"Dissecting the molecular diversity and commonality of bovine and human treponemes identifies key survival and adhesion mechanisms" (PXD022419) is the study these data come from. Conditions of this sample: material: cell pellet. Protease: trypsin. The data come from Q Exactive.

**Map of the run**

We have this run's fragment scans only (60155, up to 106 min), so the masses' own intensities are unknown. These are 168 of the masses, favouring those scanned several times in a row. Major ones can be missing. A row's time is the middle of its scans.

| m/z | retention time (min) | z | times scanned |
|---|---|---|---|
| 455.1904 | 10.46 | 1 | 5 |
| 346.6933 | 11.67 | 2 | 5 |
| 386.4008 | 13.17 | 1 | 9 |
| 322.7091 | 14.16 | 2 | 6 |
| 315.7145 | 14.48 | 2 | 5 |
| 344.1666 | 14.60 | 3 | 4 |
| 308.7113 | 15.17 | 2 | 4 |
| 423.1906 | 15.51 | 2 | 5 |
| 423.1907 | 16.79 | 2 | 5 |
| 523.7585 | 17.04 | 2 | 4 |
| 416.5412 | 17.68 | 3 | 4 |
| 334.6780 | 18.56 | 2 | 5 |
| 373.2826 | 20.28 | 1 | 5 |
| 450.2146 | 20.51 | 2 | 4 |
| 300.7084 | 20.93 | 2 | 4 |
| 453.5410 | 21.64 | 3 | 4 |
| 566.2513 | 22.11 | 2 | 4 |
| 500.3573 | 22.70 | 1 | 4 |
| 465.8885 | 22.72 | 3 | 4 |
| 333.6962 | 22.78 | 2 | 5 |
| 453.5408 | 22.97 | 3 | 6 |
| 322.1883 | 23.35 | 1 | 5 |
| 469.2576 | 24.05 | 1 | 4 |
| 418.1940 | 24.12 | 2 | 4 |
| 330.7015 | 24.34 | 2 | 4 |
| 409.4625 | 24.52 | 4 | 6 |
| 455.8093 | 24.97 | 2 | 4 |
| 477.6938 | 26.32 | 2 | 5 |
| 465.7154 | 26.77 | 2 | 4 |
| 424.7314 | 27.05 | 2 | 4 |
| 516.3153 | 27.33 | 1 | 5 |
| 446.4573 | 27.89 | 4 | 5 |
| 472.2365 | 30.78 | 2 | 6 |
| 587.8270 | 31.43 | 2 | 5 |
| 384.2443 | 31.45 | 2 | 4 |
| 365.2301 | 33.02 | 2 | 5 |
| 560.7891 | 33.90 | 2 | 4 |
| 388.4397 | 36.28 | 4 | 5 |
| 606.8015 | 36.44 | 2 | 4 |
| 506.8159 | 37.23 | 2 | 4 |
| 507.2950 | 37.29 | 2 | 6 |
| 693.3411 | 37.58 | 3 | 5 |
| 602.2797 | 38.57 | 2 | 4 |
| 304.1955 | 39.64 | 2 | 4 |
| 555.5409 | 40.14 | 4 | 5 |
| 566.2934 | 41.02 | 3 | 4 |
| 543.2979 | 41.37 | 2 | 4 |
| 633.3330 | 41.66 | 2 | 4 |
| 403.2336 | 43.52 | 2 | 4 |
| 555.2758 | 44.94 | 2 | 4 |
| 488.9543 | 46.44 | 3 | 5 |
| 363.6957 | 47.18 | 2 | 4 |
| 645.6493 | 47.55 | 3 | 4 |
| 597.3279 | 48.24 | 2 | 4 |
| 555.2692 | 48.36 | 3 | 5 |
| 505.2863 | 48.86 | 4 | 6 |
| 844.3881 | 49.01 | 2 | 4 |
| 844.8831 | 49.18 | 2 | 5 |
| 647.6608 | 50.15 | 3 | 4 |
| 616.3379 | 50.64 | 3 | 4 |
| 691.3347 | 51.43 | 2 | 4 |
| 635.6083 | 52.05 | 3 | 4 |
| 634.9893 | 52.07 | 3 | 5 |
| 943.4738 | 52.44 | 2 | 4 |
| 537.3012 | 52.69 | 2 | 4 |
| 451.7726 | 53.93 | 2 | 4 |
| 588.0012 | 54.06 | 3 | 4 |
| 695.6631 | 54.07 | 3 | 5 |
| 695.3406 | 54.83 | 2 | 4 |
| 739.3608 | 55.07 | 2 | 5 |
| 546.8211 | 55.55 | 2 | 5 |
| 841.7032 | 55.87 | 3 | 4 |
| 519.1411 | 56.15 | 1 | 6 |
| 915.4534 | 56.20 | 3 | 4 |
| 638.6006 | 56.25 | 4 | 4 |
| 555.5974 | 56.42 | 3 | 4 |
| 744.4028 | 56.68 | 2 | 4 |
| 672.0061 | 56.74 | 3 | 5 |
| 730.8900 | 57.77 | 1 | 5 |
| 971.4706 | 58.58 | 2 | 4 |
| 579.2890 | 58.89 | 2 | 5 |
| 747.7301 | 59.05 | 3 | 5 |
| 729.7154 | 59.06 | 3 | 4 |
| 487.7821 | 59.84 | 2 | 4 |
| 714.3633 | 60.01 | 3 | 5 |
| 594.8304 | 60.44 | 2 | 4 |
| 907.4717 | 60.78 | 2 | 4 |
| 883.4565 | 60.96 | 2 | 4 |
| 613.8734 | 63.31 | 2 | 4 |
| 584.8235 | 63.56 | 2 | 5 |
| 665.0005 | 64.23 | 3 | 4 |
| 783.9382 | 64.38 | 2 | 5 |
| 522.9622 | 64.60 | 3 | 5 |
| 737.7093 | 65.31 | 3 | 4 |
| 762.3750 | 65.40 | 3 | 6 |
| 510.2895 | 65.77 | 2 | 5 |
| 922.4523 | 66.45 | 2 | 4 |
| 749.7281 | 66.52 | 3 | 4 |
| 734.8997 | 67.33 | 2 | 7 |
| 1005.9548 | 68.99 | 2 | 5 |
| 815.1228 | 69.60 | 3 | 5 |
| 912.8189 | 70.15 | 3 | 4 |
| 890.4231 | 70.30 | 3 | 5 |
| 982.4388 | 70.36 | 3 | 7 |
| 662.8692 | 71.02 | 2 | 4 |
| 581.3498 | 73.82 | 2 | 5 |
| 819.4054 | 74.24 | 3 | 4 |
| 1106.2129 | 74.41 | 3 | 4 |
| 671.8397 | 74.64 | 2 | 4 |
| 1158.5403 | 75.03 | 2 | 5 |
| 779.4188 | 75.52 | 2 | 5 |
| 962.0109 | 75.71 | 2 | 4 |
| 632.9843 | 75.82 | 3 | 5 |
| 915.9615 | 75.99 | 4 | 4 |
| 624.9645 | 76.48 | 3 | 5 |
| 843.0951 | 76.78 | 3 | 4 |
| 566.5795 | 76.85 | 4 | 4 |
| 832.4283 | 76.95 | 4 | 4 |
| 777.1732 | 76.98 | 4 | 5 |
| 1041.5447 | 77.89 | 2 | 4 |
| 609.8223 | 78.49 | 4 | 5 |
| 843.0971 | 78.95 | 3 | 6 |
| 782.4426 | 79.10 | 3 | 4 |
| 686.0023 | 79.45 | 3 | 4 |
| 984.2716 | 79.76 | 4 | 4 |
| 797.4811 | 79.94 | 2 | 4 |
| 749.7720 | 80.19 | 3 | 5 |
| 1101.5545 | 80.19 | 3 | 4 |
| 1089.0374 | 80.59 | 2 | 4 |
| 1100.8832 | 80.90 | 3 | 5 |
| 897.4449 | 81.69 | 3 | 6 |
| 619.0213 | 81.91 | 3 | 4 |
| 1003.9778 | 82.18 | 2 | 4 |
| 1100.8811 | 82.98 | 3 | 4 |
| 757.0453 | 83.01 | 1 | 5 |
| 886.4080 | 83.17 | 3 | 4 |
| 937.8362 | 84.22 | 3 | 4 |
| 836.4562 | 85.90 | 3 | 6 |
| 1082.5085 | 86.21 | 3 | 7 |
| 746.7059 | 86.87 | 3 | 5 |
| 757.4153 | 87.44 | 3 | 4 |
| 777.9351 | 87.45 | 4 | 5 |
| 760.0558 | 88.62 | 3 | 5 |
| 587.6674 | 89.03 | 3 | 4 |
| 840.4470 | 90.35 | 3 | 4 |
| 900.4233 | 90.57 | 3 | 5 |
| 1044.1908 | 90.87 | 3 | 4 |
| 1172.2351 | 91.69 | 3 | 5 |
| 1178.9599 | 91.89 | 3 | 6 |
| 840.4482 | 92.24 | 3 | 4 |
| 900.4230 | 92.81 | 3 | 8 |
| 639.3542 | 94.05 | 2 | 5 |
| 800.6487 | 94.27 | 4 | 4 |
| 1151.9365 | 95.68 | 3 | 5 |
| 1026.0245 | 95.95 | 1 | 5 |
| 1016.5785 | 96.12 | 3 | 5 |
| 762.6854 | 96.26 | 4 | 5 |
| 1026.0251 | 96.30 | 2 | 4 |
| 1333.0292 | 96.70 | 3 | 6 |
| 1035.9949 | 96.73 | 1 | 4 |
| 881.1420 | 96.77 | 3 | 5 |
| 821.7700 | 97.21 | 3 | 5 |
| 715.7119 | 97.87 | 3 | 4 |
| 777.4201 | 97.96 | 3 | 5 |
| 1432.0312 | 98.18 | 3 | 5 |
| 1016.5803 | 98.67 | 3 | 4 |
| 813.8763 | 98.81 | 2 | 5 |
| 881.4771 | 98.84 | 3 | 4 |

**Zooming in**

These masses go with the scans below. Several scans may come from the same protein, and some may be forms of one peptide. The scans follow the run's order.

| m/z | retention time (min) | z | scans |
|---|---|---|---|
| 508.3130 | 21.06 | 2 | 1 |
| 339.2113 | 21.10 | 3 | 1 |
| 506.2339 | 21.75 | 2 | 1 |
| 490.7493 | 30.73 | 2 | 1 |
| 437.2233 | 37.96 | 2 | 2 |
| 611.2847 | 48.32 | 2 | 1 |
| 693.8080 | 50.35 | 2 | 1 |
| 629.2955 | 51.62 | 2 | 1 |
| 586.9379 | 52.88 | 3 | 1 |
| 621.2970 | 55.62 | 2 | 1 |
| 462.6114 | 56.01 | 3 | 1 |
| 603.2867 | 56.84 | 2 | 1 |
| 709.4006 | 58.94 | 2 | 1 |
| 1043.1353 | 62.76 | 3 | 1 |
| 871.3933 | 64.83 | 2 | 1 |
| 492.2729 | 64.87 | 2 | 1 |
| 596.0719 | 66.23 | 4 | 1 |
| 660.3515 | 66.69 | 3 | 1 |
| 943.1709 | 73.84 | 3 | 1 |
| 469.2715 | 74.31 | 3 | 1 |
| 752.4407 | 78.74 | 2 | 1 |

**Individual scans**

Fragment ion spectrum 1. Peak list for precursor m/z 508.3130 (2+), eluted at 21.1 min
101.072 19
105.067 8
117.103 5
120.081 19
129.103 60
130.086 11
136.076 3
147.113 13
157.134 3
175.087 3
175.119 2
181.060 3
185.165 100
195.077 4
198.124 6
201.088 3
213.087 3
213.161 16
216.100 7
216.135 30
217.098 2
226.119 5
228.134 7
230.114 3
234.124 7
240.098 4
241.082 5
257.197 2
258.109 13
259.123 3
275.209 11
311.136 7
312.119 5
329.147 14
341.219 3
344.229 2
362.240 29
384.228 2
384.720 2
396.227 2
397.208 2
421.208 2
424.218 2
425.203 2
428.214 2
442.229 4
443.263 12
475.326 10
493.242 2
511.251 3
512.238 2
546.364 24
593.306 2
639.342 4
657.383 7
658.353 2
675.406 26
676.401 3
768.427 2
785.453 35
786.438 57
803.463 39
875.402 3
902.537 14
Fragment matches: Q immonium at 101.072 | y1-H2O at 129.103 | y1-NH3 at 130.086 | y1 at 147.113 | a2 at 185.165 | SK-H2O internal at 198.124 | EA internal at 201.088 | b2 at 213.161 | SK internal at 216.135 | VQ internal at 228.134 | QE-CO internal at 230.114 | QE-H2O internal at 240.098 | y2-H2O at 257.197 | QE internal at 258.109 | y2 at 275.209 | QEA-H2O internal at 311.136 | QEA internal at 329.147 | b3 at 341.219 | y3-H2O at 344.229 | y3 at 362.240 | VQEA internal at 428.214 | QEAL internal at 442.229 | y8-NH3++ at 443.263 | y4 at 475.326 | y5 at 546.364 | y6 at 675.406 | y7-H2O at 785.453 | y7-NH3 at 786.438 | y7 at 803.463 | y8 at 902.537
Best candidate: LVQEALSKK (0.99)

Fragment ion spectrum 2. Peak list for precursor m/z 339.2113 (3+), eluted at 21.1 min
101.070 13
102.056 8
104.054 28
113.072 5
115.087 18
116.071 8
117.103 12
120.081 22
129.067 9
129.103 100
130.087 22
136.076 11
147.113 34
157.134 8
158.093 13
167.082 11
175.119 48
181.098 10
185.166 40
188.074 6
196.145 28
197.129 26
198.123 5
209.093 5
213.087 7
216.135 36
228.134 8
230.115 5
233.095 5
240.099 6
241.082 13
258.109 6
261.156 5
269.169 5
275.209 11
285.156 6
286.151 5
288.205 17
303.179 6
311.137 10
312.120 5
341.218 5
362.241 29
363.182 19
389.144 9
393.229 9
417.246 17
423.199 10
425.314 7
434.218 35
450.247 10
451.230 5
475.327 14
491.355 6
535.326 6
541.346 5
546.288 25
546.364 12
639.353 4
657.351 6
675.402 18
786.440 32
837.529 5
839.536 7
Same neutral mass as scan 1, at another charge and at about the same time. Recurring here: that scan's b3, y1, y2, y3, y4, y5 and y6.
Fragment matches: Q immonium at 101.070 | E immonium at 102.056 | y1-H2O at 129.103 | y1-NH3 at 130.087 | y1 at 147.113 | a2 at 185.166 | y2 at 275.209 | b3 at 341.218 | y3 at 362.241 | y7-H2O++ at 393.229 | y4 at 475.327 | y5 at 546.364 | y6 at 675.402 | y7-NH3 at 786.440
Best candidate: LVQEALSKK (0.99)

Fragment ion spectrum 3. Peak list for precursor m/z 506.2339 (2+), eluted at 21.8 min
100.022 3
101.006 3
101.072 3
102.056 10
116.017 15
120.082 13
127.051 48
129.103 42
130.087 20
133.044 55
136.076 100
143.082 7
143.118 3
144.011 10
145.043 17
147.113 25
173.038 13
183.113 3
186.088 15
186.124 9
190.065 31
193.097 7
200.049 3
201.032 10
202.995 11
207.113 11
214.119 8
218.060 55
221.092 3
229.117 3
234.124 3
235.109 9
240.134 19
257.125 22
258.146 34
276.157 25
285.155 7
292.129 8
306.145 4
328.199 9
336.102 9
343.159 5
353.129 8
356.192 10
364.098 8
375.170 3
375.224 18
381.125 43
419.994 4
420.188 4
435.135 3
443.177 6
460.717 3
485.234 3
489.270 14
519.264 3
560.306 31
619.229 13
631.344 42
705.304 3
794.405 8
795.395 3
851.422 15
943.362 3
Fragment matches: E immonium at 102.056 | y1-H2O at 129.103 | y1-NH3 at 130.087 | a1 at 133.044 | Y immonium at 136.076 | AA internal at 143.082 | y1 at 147.113 | AN internal at 186.088 | NV-CO internal at 186.124 | a2 at 190.065 | GY-CO internal at 193.097 | b2-H2O at 200.049 | YA-CO internal at 207.113 | NV internal at 214.119 | b2 at 218.060 | GY internal at 221.092 | VE internal at 229.117 | YA internal at 235.109 | AAN internal at 257.125 | y2-H2O at 258.146 | y2 at 276.157 | ANV internal at 285.155 | GYA internal at 292.129 | YAA internal at 306.145 | NVE internal at 343.159 | a3 at 353.129 | AANV internal at 356.192 | y3 at 375.224 | b3 at 381.125 | YAAN internal at 420.188 | y4 at 489.270 | y5 at 560.306 | b6-H2O at 619.229 | y6 at 631.344 | y7 at 794.405 | y8 at 851.422
Best candidate: C(cam)GYAANVEK (0.99)

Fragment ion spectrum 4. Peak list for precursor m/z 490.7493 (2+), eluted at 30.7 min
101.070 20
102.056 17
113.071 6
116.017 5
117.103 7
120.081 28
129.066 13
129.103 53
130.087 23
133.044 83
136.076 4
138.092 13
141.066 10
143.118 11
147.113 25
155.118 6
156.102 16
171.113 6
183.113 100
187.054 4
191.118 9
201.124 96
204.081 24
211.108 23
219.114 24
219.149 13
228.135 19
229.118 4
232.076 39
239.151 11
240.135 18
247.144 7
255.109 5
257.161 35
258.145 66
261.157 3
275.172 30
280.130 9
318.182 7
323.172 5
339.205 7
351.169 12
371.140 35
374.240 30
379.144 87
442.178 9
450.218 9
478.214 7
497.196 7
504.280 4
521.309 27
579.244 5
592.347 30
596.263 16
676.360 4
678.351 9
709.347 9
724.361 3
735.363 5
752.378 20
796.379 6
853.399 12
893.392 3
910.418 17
Fragment matches: Q immonium at 101.070 | a1 at 102.056 | F immonium at 120.081 | y1-H2O at 129.103 | y1-NH3 at 130.087 | C(cam) immonium at 133.044 | y1 at 147.113 | a2 at 201.124 | b2-H2O at 211.108 | b2 at 229.118 | y2-H2O at 257.161 | y2-NH3 at 258.145 | y4++ at 261.157 | y2 at 275.172 | AFV internal at 318.182 | b3-H2O at 371.140 | y3 at 374.240 | C(cam)AF internal at 379.144 | b4-H2O at 442.178 | VC(cam)AF internal at 478.214 | y4-NH3 at 504.280 | y4 at 521.309 | y5 at 592.347 | y6 at 752.378
Best candidate: EVC(cam)AFVQK (0.99)

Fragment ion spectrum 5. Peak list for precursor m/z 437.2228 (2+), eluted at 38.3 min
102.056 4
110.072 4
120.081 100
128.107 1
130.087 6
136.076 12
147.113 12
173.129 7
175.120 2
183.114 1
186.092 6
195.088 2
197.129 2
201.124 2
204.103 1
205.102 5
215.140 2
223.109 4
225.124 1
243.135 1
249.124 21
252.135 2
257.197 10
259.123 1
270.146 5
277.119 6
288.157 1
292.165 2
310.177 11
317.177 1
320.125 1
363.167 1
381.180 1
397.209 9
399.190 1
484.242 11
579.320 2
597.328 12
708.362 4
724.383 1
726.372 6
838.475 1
Fragment matches: E immonium at 102.056 | F immonium at 120.081 | y1-NH3 at 130.087 | Y immonium at 136.076 | y1 at 147.113 | LS-CO internal at 173.129 | LS-H2O internal at 183.114 | LS internal at 201.124 | EL-CO internal at 215.140 | EL-H2O internal at 225.124 | EL internal at 243.135 | a2 at 249.124 | LSS-H2O internal at 270.146 | b2 at 277.119 | LSS internal at 288.157 | y2-H2O at 292.165 | y2 at 310.177 | y3 at 397.209 | y4 at 484.242 | y5-H2O at 579.320 | y5 at 597.328 | y6-H2O at 708.362 | y6 at 726.372
Best candidate: FELSSYK (0.99)

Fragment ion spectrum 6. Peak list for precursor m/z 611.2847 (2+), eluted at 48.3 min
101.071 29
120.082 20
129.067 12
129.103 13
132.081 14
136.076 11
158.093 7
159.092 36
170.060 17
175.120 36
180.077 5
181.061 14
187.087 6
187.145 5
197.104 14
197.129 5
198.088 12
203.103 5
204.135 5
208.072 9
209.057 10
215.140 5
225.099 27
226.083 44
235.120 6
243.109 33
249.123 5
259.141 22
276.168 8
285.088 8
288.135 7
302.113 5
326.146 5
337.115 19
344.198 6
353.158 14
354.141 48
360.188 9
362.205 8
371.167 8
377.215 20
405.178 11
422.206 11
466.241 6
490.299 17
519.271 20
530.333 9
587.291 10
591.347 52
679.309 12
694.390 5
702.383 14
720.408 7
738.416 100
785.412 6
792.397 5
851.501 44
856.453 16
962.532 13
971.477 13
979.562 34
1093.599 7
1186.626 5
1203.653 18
Fragment matches: y1-NH3 at 158.093 | W immonium at 159.092 | y1 at 175.120 | b2 at 302.113 | y4 at 530.333 | y6 at 702.383 | y7-CH4SO at 785.412 | y8-CH4SO at 856.453 | y9-CH4SO at 971.477
Best candidate: WDAM(ox)GDELLR (0.90)
Probable co-eluting peptide: QNQLFTLTTR, charge 2, m/z 611.34; its peaks: b2 at 243.109 | y2 at 276.168 | b3 at 371.167 | y3 at 377.215 | y4 at 490.299 | y5 at 591.347 | y6 at 738.416 | y7 at 851.501 | y8 at 979.562 | y9 at 1093.599

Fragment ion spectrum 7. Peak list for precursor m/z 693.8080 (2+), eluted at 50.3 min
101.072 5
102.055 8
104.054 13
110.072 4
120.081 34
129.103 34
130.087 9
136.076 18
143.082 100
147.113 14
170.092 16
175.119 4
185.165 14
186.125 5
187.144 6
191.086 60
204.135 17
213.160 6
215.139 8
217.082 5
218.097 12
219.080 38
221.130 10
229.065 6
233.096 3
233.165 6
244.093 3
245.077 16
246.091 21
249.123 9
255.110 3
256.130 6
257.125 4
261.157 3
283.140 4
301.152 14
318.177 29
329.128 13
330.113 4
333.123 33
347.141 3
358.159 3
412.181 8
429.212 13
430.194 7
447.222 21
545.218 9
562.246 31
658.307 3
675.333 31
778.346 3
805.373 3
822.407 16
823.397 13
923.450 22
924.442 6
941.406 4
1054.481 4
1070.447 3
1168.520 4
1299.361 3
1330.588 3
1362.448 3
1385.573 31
Fragment matches: E immonium at 102.055 | M immonium at 104.054 | F immonium at 120.081 | y1-H2O at 129.103 | y1-NH3 at 130.087 | y1 at 147.113 | y2-H2O at 186.125 | a2 at 191.086 | y2 at 204.135 | DE-CO internal at 217.082 | MN-CO internal at 218.097 | b2 at 219.080 | TF-CO internal at 221.130 | MT internal at 233.096 | EN internal at 244.093 | DE internal at 245.077 | MN internal at 246.091 | TF internal at 249.123 | y3-NH3 at 301.152 | y3 at 318.177 | NMT-H2O internal at 329.128 | b3 at 333.123 | NMT internal at 347.141 | LDE internal at 358.159 | y4-H2O at 429.212 | y4-NH3 at 430.194 | y4 at 447.222 | y5-NH3 at 545.218 | y5 at 562.246 | y6-NH3 at 658.307 | y6 at 675.333 | y7-NH3 at 805.373 | y7 at 822.407 | y8 at 923.450 | y9 at 1054.481 | y10 at 1168.520
Best candidate: SMNMTFLDENGK (0.99)

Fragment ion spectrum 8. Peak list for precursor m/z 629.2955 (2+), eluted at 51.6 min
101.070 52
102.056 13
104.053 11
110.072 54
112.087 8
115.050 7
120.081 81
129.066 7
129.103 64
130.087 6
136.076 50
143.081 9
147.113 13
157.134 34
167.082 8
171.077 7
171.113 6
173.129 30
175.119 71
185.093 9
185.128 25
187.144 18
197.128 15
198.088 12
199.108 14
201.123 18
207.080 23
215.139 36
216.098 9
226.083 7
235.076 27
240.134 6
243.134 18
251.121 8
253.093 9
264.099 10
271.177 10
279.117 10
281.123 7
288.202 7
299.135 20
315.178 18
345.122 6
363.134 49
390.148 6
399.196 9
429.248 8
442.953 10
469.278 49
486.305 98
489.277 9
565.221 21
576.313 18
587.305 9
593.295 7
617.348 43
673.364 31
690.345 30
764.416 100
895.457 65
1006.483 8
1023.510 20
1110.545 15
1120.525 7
Fragment matches: Q immonium at 101.070 | M immonium at 104.053 | R-NH3 immonium at 112.087 | F immonium at 120.081 | b2-CH4SO at 171.077 | PT-CO internal at 171.113 | y1 at 175.119 | TL-CO internal at 187.144 | TL-H2O internal at 197.128 | SQ-H2O internal at 198.088 | PT internal at 199.108 | a2 at 207.080 | TL internal at 215.139 | SQ internal at 216.098 | b2 at 235.076 | MF-CO internal at 251.121 | y2-NH3 at 271.177 | MF internal at 279.117 | y2 at 288.202 | b3-CH4SO at 299.135 | b3-H2O at 345.122 | b3 at 363.134 | y4-NH3 at 469.278 | y4 at 486.305 | y5 at 617.348 | y6 at 764.416 | y7 at 895.457 | y8-NH3 at 1006.483 | y8 at 1023.510 | y9 at 1110.545
Best candidate: M(ox)SQMFMPTLR (0.99)

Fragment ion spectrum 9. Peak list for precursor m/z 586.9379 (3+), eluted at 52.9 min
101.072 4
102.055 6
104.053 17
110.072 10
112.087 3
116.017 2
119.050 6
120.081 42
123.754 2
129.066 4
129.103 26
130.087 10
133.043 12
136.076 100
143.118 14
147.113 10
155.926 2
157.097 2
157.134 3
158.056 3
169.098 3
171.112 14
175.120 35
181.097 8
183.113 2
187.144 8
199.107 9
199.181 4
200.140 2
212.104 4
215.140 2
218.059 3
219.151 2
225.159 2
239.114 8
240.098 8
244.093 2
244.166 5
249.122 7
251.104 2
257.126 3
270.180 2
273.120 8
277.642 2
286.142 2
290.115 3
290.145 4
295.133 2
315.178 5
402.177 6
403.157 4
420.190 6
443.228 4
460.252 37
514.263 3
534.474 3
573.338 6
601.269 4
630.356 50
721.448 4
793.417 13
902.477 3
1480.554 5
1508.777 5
Fragment matches: a1 at 101.072 | M immonium at 104.053 | R-NH3 immonium at 112.087 | C(cam) immonium at 133.043 | Y immonium at 136.076 | GI-CO internal at 143.118 | GI internal at 171.112 | y1 at 175.120 | PT-H2O internal at 181.097 | PT internal at 199.107 | GC(cam) internal at 218.059 | b2-H2O at 239.114 | b2-NH3 at 240.098 | b2 at 257.126 | y2-NH3 at 273.120 | GID internal at 286.142 | y2 at 290.145 | b3-H2O at 402.177 | b3-NH3 at 403.157 | b3 at 420.190 | y4-NH3 at 443.228 | y4 at 460.252 | y5 at 573.338 | b5-NH3 at 601.269 | y6 at 630.356 | y7 at 793.417
Best candidate: QQYPTMGC(cam)YGIGIDR (0.99)

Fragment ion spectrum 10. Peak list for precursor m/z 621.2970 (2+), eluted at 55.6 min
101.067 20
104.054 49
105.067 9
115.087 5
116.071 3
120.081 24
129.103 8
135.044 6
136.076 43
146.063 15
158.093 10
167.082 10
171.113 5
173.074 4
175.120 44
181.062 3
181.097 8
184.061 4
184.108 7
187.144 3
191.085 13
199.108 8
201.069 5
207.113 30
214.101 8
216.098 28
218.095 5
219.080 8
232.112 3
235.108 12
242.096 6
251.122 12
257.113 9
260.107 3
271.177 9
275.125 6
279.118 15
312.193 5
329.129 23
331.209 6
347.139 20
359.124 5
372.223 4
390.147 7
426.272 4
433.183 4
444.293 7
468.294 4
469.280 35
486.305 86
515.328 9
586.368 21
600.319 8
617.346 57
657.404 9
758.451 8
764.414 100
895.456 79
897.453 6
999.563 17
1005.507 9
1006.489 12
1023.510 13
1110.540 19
Relative to scan 8, this peptide measures about 16.00 Da lighter. The peaks in common include that scan's y1, y4, y5, y6, y7, y8 and y9. Shifted by that mass: that scan's b2 to 219.080, b3 to 347.139.
Fragment matches: M immonium at 104.054 | F immonium at 120.081 | y1-NH3 at 158.093 | PT-CO internal at 171.113 | y1 at 175.120 | PT-H2O internal at 181.097 | a2 at 191.085 | PT internal at 199.108 | b2-H2O at 201.069 | SQ internal at 216.098 | b2 at 219.080 | QM-CO internal at 232.112 | MF-CO internal at 251.122 | QM internal at 260.107 | y2-NH3 at 271.177 | MF internal at 279.118 | PTL internal at 312.193 | b3-H2O at 329.129 | b3 at 347.139 | y3-NH3 at 372.223 | y4-H2O at 468.294 | y4-NH3 at 469.280 | y4 at 486.305 | y5-NH3 at 600.319 | y5 at 617.346 | y6 at 764.414 | y7 at 895.456 | y8-H2O at 1005.507 | y8-NH3 at 1006.489 | y8 at 1023.510 | y9 at 1110.540
Best candidate: MSQMFMPTLR (0.99)

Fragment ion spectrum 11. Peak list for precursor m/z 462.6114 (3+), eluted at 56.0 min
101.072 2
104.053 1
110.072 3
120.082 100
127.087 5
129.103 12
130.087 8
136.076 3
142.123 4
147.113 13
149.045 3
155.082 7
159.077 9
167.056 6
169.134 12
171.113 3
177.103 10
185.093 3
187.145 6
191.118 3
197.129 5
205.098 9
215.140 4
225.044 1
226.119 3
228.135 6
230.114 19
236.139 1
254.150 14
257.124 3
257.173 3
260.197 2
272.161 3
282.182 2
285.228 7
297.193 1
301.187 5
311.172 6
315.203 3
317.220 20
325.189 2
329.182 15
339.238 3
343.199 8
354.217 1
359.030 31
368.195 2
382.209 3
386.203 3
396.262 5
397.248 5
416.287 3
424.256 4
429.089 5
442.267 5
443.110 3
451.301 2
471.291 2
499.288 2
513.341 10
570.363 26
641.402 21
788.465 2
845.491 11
Fragment matches: F immonium at 120.082 | GP-CO internal at 127.087 | y1-H2O at 129.103 | y1-NH3 at 130.087 | y1 at 147.113 | GP internal at 155.082 | TG internal at 159.077 | AV internal at 171.113 | GF-CO internal at 177.103 | a2 at 187.145 | b2-H2O at 197.129 | GF internal at 205.098 | b2 at 215.140 | AGP internal at 226.119 | GAV internal at 228.135 | TGA internal at 230.114 | b3-H2O at 254.150 | y5++ at 257.173 | y2 at 260.197 | b3 at 272.161 | GPVG internal at 311.172 | a4 at 315.203 | y3 at 317.220 | b4-H2O at 325.189 | TGAV internal at 329.182 | b4 at 343.199 | y4 at 416.287 | b5-H2O at 424.256 | b5 at 442.267 | y5 at 513.341 | y6 at 570.363 | y7 at 641.402 | y8 at 788.465 | y9 at 845.491
Best candidate: ITGAVVGFAGPVGLK (0.99)

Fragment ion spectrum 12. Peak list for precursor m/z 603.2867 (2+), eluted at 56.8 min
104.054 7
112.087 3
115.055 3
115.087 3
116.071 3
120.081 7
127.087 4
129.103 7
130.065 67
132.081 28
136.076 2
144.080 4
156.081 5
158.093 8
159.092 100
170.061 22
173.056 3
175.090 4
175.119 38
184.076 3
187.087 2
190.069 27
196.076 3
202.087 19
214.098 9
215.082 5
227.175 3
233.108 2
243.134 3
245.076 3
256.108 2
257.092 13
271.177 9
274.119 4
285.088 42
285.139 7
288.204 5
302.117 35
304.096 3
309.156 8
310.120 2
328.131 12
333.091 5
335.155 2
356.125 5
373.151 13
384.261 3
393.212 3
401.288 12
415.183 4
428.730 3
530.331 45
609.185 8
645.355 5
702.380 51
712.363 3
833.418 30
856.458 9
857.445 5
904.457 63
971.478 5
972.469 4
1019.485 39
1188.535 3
Relative to scan 6, the neutral mass is about 16.00 Da lighter. Recurring here: that scan's b2, y1, y4 and y6.
Fragment matches: M immonium at 104.054 | R-NH3 immonium at 112.087 | y1-NH3 at 158.093 | W immonium at 159.092 | GD internal at 173.056 | y1 at 175.119 | LL internal at 227.175 | EL internal at 243.134 | DE internal at 245.076 | y2-NH3 at 271.177 | a2 at 274.119 | y2 at 288.204 | b2 at 302.117 | MGD internal at 304.096 | b3 at 373.151 | y3-NH3 at 384.261 | y3 at 401.288 | GDEL internal at 415.183 | y4 at 530.331 | y5 at 645.355 | y6 at 702.380 | y7 at 833.418 | y8 at 904.457 | y9 at 1019.485
Best candidate: WDAMGDELLR (0.99)

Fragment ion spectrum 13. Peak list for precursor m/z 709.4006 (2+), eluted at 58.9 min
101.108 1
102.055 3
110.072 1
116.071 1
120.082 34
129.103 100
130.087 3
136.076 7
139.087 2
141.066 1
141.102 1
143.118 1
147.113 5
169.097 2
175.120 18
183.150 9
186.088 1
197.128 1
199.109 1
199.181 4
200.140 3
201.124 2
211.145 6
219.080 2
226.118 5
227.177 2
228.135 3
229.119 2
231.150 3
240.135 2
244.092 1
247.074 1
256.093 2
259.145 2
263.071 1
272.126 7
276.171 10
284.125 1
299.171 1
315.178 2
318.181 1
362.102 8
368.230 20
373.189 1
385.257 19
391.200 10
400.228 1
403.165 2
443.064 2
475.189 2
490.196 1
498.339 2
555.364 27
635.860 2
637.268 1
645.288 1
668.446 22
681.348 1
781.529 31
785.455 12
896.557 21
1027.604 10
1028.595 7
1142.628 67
Fragment matches: K immonium at 101.108 | F immonium at 120.082 | y1 at 175.120 | IP-CO internal at 183.150 | LI-CO internal at 199.181 | DL-CO internal at 201.124 | IP internal at 211.145 | DM-CO internal at 219.080 | LI internal at 227.177 | DL internal at 229.119 | DM internal at 247.074 | b2-NH3 at 259.145 | b2 at 276.171 | DMD internal at 362.102 | y3-NH3 at 368.230 | b3-H2O at 373.189 | y3 at 385.257 | b3 at 391.200 | DMDL internal at 475.189 | KDMD internal at 490.196 | y4 at 498.339 | y5 at 555.364 | y11++ at 635.860 | b5 at 637.268 | y6 at 668.446 | y7 at 781.529 | y8 at 896.557 | y9 at 1027.604 | y10 at 1142.628
Best candidate: FKDMDLIGIPIR (0.70); or FKDMDLIGLPIR (0.25)
The sequence fits with Ile and with Leu.

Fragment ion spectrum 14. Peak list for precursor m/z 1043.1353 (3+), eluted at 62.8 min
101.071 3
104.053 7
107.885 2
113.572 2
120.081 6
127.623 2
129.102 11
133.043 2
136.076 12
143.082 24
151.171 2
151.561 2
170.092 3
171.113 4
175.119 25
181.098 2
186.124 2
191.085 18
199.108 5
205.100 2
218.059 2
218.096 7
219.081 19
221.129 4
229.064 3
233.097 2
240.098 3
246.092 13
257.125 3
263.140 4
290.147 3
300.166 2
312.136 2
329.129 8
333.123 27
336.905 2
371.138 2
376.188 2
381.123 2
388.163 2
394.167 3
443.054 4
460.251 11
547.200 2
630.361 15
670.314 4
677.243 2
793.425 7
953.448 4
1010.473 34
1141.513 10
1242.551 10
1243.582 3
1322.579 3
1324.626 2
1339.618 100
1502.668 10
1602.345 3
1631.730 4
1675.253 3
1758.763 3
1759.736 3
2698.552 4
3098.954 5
Fragment matches: Q immonium at 101.071 | M immonium at 104.053 | F immonium at 120.081 | C(cam) immonium at 133.043 | Y immonium at 136.076 | GI internal at 171.113 | y1 at 175.119 | PT-H2O internal at 181.098 | GK internal at 186.124 | a2 at 191.085 | PT internal at 199.108 | MT-CO internal at 205.100 | GC(cam) internal at 218.059 | MN-CO internal at 218.096 | b2 at 219.081 | MT internal at 233.097 | MN internal at 246.092 | QQ internal at 257.125 | y2 at 290.147 | NGK internal at 300.166 | b3 at 333.123 | FLD internal at 376.188 | GC(cam)Y internal at 381.123 | y4 at 460.251 | b5-H2O at 547.200 | y6 at 630.361 | y12++ at 670.314 | y7 at 793.425 | y8 at 953.448 | y9 at 1010.473 | y10 at 1141.513 | y11 at 1242.551 | y12-NH3 at 1322.579 | y12 at 1339.618 | y13 at 1502.668 | y15 at 1758.763
Best candidate: SMNMTFLDENGKQQYPTMGC(cam)YGIGIDR via the M+1 peak (0.90)

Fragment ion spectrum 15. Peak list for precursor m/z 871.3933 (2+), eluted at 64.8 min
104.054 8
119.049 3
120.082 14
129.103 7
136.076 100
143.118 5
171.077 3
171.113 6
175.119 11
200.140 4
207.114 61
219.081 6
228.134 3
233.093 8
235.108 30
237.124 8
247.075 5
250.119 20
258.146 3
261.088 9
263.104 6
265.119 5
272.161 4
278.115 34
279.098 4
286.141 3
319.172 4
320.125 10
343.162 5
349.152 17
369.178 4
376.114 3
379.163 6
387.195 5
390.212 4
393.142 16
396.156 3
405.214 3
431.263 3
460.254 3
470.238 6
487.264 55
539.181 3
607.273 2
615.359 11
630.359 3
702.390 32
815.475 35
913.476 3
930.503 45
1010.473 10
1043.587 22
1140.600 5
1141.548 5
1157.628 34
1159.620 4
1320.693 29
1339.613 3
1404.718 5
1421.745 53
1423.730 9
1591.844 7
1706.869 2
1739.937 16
Compared with scan 9, this peptide measures about 17.02 Da lighter. Recurring here: that scan's y1, y4 and y6.
Fragment matches: M immonium at 104.054 | Y immonium at 136.076 | y1 at 175.119 | y4 at 460.254 | y6 at 630.359 | y9 at 1010.473 | y12 at 1339.613
Best candidate: (pyro)-QQYPTMGC(cam)YGIGIDR (0.90)
Probable co-eluting peptide: AYNYDMFDGITYNIDISKPAGSR, charge 3, m/z 871.08; its peaks: b2 at 235.108 | y3 at 319.172 | b3 at 349.152 | y4 at 390.212 | y5 at 487.264 | y6 at 615.359 | y7 at 702.390 | y8 at 815.475 | y9 at 930.503 | y10 at 1043.587 | y11 at 1157.628 | y12 at 1320.693 | y13 at 1421.745 | y15 at 1591.844 | y16 at 1706.869

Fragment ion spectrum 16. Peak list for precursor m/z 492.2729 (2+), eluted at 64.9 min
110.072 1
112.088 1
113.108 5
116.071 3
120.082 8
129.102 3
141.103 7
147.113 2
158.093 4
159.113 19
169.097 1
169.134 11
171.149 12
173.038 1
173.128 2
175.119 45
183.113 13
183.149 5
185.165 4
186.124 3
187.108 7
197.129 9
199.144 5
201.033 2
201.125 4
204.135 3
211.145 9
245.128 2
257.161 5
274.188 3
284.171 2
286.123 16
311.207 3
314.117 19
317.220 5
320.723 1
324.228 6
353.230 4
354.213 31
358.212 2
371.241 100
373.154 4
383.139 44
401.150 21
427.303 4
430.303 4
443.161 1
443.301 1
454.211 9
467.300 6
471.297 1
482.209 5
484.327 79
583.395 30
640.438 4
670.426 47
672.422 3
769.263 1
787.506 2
Fragment matches: R-NH3 immonium at 112.088 | y1-NH3 at 158.093 | SV-CO internal at 159.113 | SV-H2O internal at 169.097 | PV-CO internal at 169.134 | a2 at 173.038 | LS-CO internal at 173.128 | y1 at 175.119 | LS-H2O internal at 183.113 | IP-CO internal at 183.149 | SV internal at 187.108 | PV internal at 197.129 | b2 at 201.033 | LS internal at 201.125 | IP internal at 211.145 | y2-NH3 at 257.161 | y2 at 274.188 | a3 at 286.123 | b3 at 314.117 | y3-H2O at 353.230 | y3-NH3 at 354.213 | y3 at 371.241 | a4 at 373.154 | b4-H2O at 383.139 | b4 at 401.150 | y4-NH3 at 467.300 | b5-H2O at 482.209 | y4 at 484.327 | y5 at 583.395 | y6 at 670.426
Best candidate: C(pyrocam)GLSVIPVR (0.75)

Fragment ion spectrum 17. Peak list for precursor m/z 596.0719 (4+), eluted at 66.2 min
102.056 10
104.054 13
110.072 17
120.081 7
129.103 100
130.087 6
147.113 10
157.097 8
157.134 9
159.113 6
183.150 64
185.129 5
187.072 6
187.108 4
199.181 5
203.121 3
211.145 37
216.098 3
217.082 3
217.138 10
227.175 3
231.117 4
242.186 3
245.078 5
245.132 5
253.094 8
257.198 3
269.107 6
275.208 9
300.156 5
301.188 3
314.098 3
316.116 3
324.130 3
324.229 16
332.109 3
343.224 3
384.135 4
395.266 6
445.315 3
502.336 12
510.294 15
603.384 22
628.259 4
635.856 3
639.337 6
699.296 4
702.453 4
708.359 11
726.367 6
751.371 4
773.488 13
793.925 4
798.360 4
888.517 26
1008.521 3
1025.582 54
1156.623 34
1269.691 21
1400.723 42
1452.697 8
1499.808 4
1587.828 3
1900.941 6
Fragment matches: E immonium at 102.056 | M immonium at 104.054 | H immonium at 110.072 | a2 at 129.103 | y1-NH3 at 130.087 | y1 at 147.113 | b2 at 157.097 | LA-CO internal at 157.134 | SV-CO internal at 159.113 | PI-CO internal at 183.150 | LA internal at 185.129 | AD internal at 187.072 | SV internal at 187.108 | IL-CO internal at 199.181 | VM-CO internal at 203.121 | PI internal at 211.145 | TGG internal at 216.098 | ES internal at 217.082 | ML-CO internal at 217.138 | IL internal at 227.175 | VM internal at 231.117 | LK internal at 242.186 | DE internal at 245.078 | ML internal at 245.132 | HD internal at 253.094 | y2-H2O at 257.198 | MH internal at 269.107 | y2 at 275.208 | LAD internal at 300.156 | DES-H2O internal at 314.098 | ADE internal at 316.116 | HDA internal at 324.130 | PIL internal at 324.229 | DES internal at 332.109 | MHD internal at 384.135 | PILA internal at 395.266 | y4 at 445.315 | y5 at 502.336 | PILAD internal at 510.294 | y6 at 603.384 | PILADE internal at 639.337 | y7 at 702.453 | y8 at 773.488 | y15++ at 793.925 | y9 at 888.517 | y10 at 1025.582 | y11 at 1156.623 | y12 at 1269.691 | y14 at 1499.808
Best candidate: GVPILADESVMLMHDAVTGGLKK (0.99)

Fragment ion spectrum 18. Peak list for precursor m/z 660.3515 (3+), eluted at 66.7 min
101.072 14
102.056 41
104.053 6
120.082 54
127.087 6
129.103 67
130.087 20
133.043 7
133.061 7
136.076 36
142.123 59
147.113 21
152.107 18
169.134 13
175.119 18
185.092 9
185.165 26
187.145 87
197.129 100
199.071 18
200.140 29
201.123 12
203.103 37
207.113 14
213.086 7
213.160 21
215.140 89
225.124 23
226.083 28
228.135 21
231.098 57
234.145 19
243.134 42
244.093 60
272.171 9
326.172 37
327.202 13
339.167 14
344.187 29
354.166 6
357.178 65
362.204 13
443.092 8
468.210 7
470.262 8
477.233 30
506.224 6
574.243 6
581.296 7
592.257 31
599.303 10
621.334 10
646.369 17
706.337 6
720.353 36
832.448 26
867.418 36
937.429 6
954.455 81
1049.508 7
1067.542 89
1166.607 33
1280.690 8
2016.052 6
Fragment matches: Q immonium at 101.072 | E immonium at 102.056 | F immonium at 120.082 | y1-H2O at 129.103 | y1-NH3 at 130.087 | y1 at 147.113 | LV-CO internal at 185.165 | a2 at 187.145 | b2-H2O at 197.129 | NL-CO internal at 200.140 | LS internal at 201.123 | TE-CO internal at 203.103 | TE-H2O internal at 213.086 | LV internal at 213.160 | b2 at 215.140 | EL-H2O internal at 225.124 | EN-H2O internal at 226.083 | NL internal at 228.135 | TE internal at 231.098 | y2 at 234.145 | EL internal at 243.134 | EN internal at 244.093 | b3-H2O at 326.172 | NLV internal at 327.202 | LEN-H2O internal at 339.167 | b3 at 344.187 | LEN internal at 357.178 | y3 at 362.204 | LENL internal at 470.262 | y4 at 477.233 | FKDD internal at 506.224 | y5-H2O at 574.243 | y5 at 592.257 | y6 at 720.353 | y7 at 867.418 | y8-NH3 at 937.429 | y8 at 954.455 | y9 at 1067.542 | y10 at 1166.607
Best candidate: ITELENLVLSFKDDQSK (0.99)

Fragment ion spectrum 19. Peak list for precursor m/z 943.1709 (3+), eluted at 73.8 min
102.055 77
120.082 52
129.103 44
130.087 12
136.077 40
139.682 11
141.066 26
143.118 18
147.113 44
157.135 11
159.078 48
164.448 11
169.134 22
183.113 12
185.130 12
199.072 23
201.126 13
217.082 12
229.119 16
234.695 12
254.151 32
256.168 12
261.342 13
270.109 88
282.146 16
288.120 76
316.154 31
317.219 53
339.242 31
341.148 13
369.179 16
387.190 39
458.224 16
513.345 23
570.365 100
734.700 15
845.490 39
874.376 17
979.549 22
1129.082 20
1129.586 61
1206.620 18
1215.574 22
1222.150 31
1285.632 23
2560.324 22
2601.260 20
Relative to scan 11, the neutral mass is about 1441.68 Da heavier. Shared peaks include that scan's y1, y3, y5, y6 and y9.
Fragment matches: E immonium at 102.055 | F immonium at 120.082 | y1-H2O at 129.103 | y1-NH3 at 130.087 | b2-H2O at 141.066 | y1 at 147.113 | AL-CO internal at 157.135 | b2 at 159.078 | AL internal at 185.130 | SE-H2O internal at 199.072 | EV-CO internal at 201.126 | SE internal at 217.082 | EV internal at 229.119 | GPV internal at 254.151 | ALA internal at 256.168 | b3-H2O at 270.109 | b3 at 288.120 | SEV internal at 316.154 | y3 at 317.219 | b4-H2O at 369.179 | b4 at 387.190 | b5 at 458.224 | y5 at 513.345 | y6 at 570.365 | y9 at 845.490 | y23++ at 1129.082 | b23++ at 1129.586 | b25++ at 1206.620
Best candidate: ASEVALADDADVERITGAVVGFAGPVGLK (0.90)

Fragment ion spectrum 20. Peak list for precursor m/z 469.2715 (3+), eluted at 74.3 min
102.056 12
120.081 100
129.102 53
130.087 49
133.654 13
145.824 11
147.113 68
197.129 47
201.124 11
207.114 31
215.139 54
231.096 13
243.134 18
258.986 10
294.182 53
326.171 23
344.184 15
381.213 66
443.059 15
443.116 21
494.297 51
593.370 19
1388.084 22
Relative to scan 18, the neutral mass is about 573.24 Da lighter. The peaks in common include scan 18's b2, b3 and y1. Moved by the same mass: that scan's y7 to 294.182 (y2 here), y8 to 381.213 (y3 here), y9 to 494.297 (y4 here), y10 to 593.370 (y5 here).
Fragment matches: E immonium at 102.056 | F immonium at 120.081 | y1-H2O at 129.102 | y1-NH3 at 130.087 | y1 at 147.113 | b2-H2O at 197.129 | LS internal at 201.124 | b2 at 215.139 | TE internal at 231.096 | EL internal at 243.134 | y2 at 294.182 | b3-H2O at 326.171 | b3 at 344.184 | y3 at 381.213 | y4 at 494.297 | y5 at 593.370
Best candidate: ITELENLVLSFK (0.99)

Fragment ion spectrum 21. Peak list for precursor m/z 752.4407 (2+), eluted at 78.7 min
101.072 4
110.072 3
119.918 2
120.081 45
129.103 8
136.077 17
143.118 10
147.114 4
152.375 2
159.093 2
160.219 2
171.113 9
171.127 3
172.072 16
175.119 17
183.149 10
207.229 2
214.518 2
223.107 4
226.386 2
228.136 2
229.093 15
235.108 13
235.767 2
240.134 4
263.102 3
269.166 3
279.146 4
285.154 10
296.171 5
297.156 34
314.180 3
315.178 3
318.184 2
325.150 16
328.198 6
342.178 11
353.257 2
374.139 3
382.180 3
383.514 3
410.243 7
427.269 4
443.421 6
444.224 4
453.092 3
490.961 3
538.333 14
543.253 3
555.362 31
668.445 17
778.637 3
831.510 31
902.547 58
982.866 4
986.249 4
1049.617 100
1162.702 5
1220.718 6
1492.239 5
Fragment matches: F immonium at 120.081 | Y immonium at 136.077 | a2 at 143.118 | b2 at 171.113 | GN internal at 172.072 | y1 at 175.119 | GNG internal at 229.093 | AY internal at 235.108 | b3 at 285.154 | a4 at 314.180 | GLF internal at 318.184 | b4-NH3 at 325.150 | y3-NH3 at 328.198 | b4 at 342.178 | FAY internal at 382.180 | y5-NH3 at 538.333 | y5 at 555.362 | y6 at 668.445 | y7 at 831.510 | y8 at 902.547 | y9 at 1049.617 | y10 at 1162.702
Best candidate: IGNGLFAYLPLGLR (0.99)

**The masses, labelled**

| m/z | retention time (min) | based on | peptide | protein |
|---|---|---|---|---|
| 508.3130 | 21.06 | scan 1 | LVQEALSKK | proS |
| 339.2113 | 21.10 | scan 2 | LVQEALSKK | proS |
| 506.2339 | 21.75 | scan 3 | C(cam)GYAANVEK | proS |
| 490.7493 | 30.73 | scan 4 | EVC(cam)AFVQK | proS |
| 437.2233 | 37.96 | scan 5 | FELSSYK | proS |
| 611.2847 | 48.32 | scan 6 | WDAM(ox)GDELLR | proS |
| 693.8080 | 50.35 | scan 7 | SMNMTFLDENGK | proS |
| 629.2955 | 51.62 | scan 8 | M(ox)SQMFMPTLR | proS |
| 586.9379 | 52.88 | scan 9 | QQYPTMGC(cam)YGIGIDR | proS |
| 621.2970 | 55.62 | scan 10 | MSQMFMPTLR | proS |
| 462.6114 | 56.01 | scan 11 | ITGAVVGFAGPVGLK | proS |
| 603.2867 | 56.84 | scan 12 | WDAMGDELLR | proS |
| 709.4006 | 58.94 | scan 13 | FKDMDLIGIPIR (I or L uncertain) | proS |
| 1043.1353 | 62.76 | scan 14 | SMNMTFLDENGKQQYPTMGC(cam)YGIGIDR via the M+1 peak | proS |
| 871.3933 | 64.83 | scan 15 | (pyro)-QQYPTMGC(cam)YGIGIDR | proS |
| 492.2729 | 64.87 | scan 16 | C(pyrocam)GLSVIPVR (uncertain) | proS, if the peptide is right |
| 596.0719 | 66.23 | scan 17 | GVPILADESVMLMHDAVTGGLKK | proS |
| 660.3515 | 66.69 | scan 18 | ITELENLVLSFKDDQSK | Cell division protein ZapB (A0A0B7GXT1) |
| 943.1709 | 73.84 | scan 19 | ASEVALADDADVERITGAVVGFAGPVGLK | proS |
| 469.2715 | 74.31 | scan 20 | ITELENLVLSFK | Cell division protein ZapB (A0A0B7GXT1) |
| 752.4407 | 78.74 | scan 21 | IGNGLFAYLPLGLR | proS |

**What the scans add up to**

- Scans 1, 2, 3, 4, 5, 6, 7, 8, 9, 10, 11, 12, 13, 14, 15, 17, 19 and 21: 14 peptides of Proline--tRNA ligase (proS, A0A0B7H3D2, Treponema phagedenis). These scans cover residues 3-12, 35-48, 86-95, 120-126, 227-235, 318-369, 427-453, 521-532 and 560-576 of its 576 residues. Scan 16 may belong here too.
- Scans 18 and 20: 2 peptides of Cell division protein ZapB (FUT82_02840, A0A0B7GXT1, Treponema phagedenis). These scans cover residues 42-58 of its 124 residues.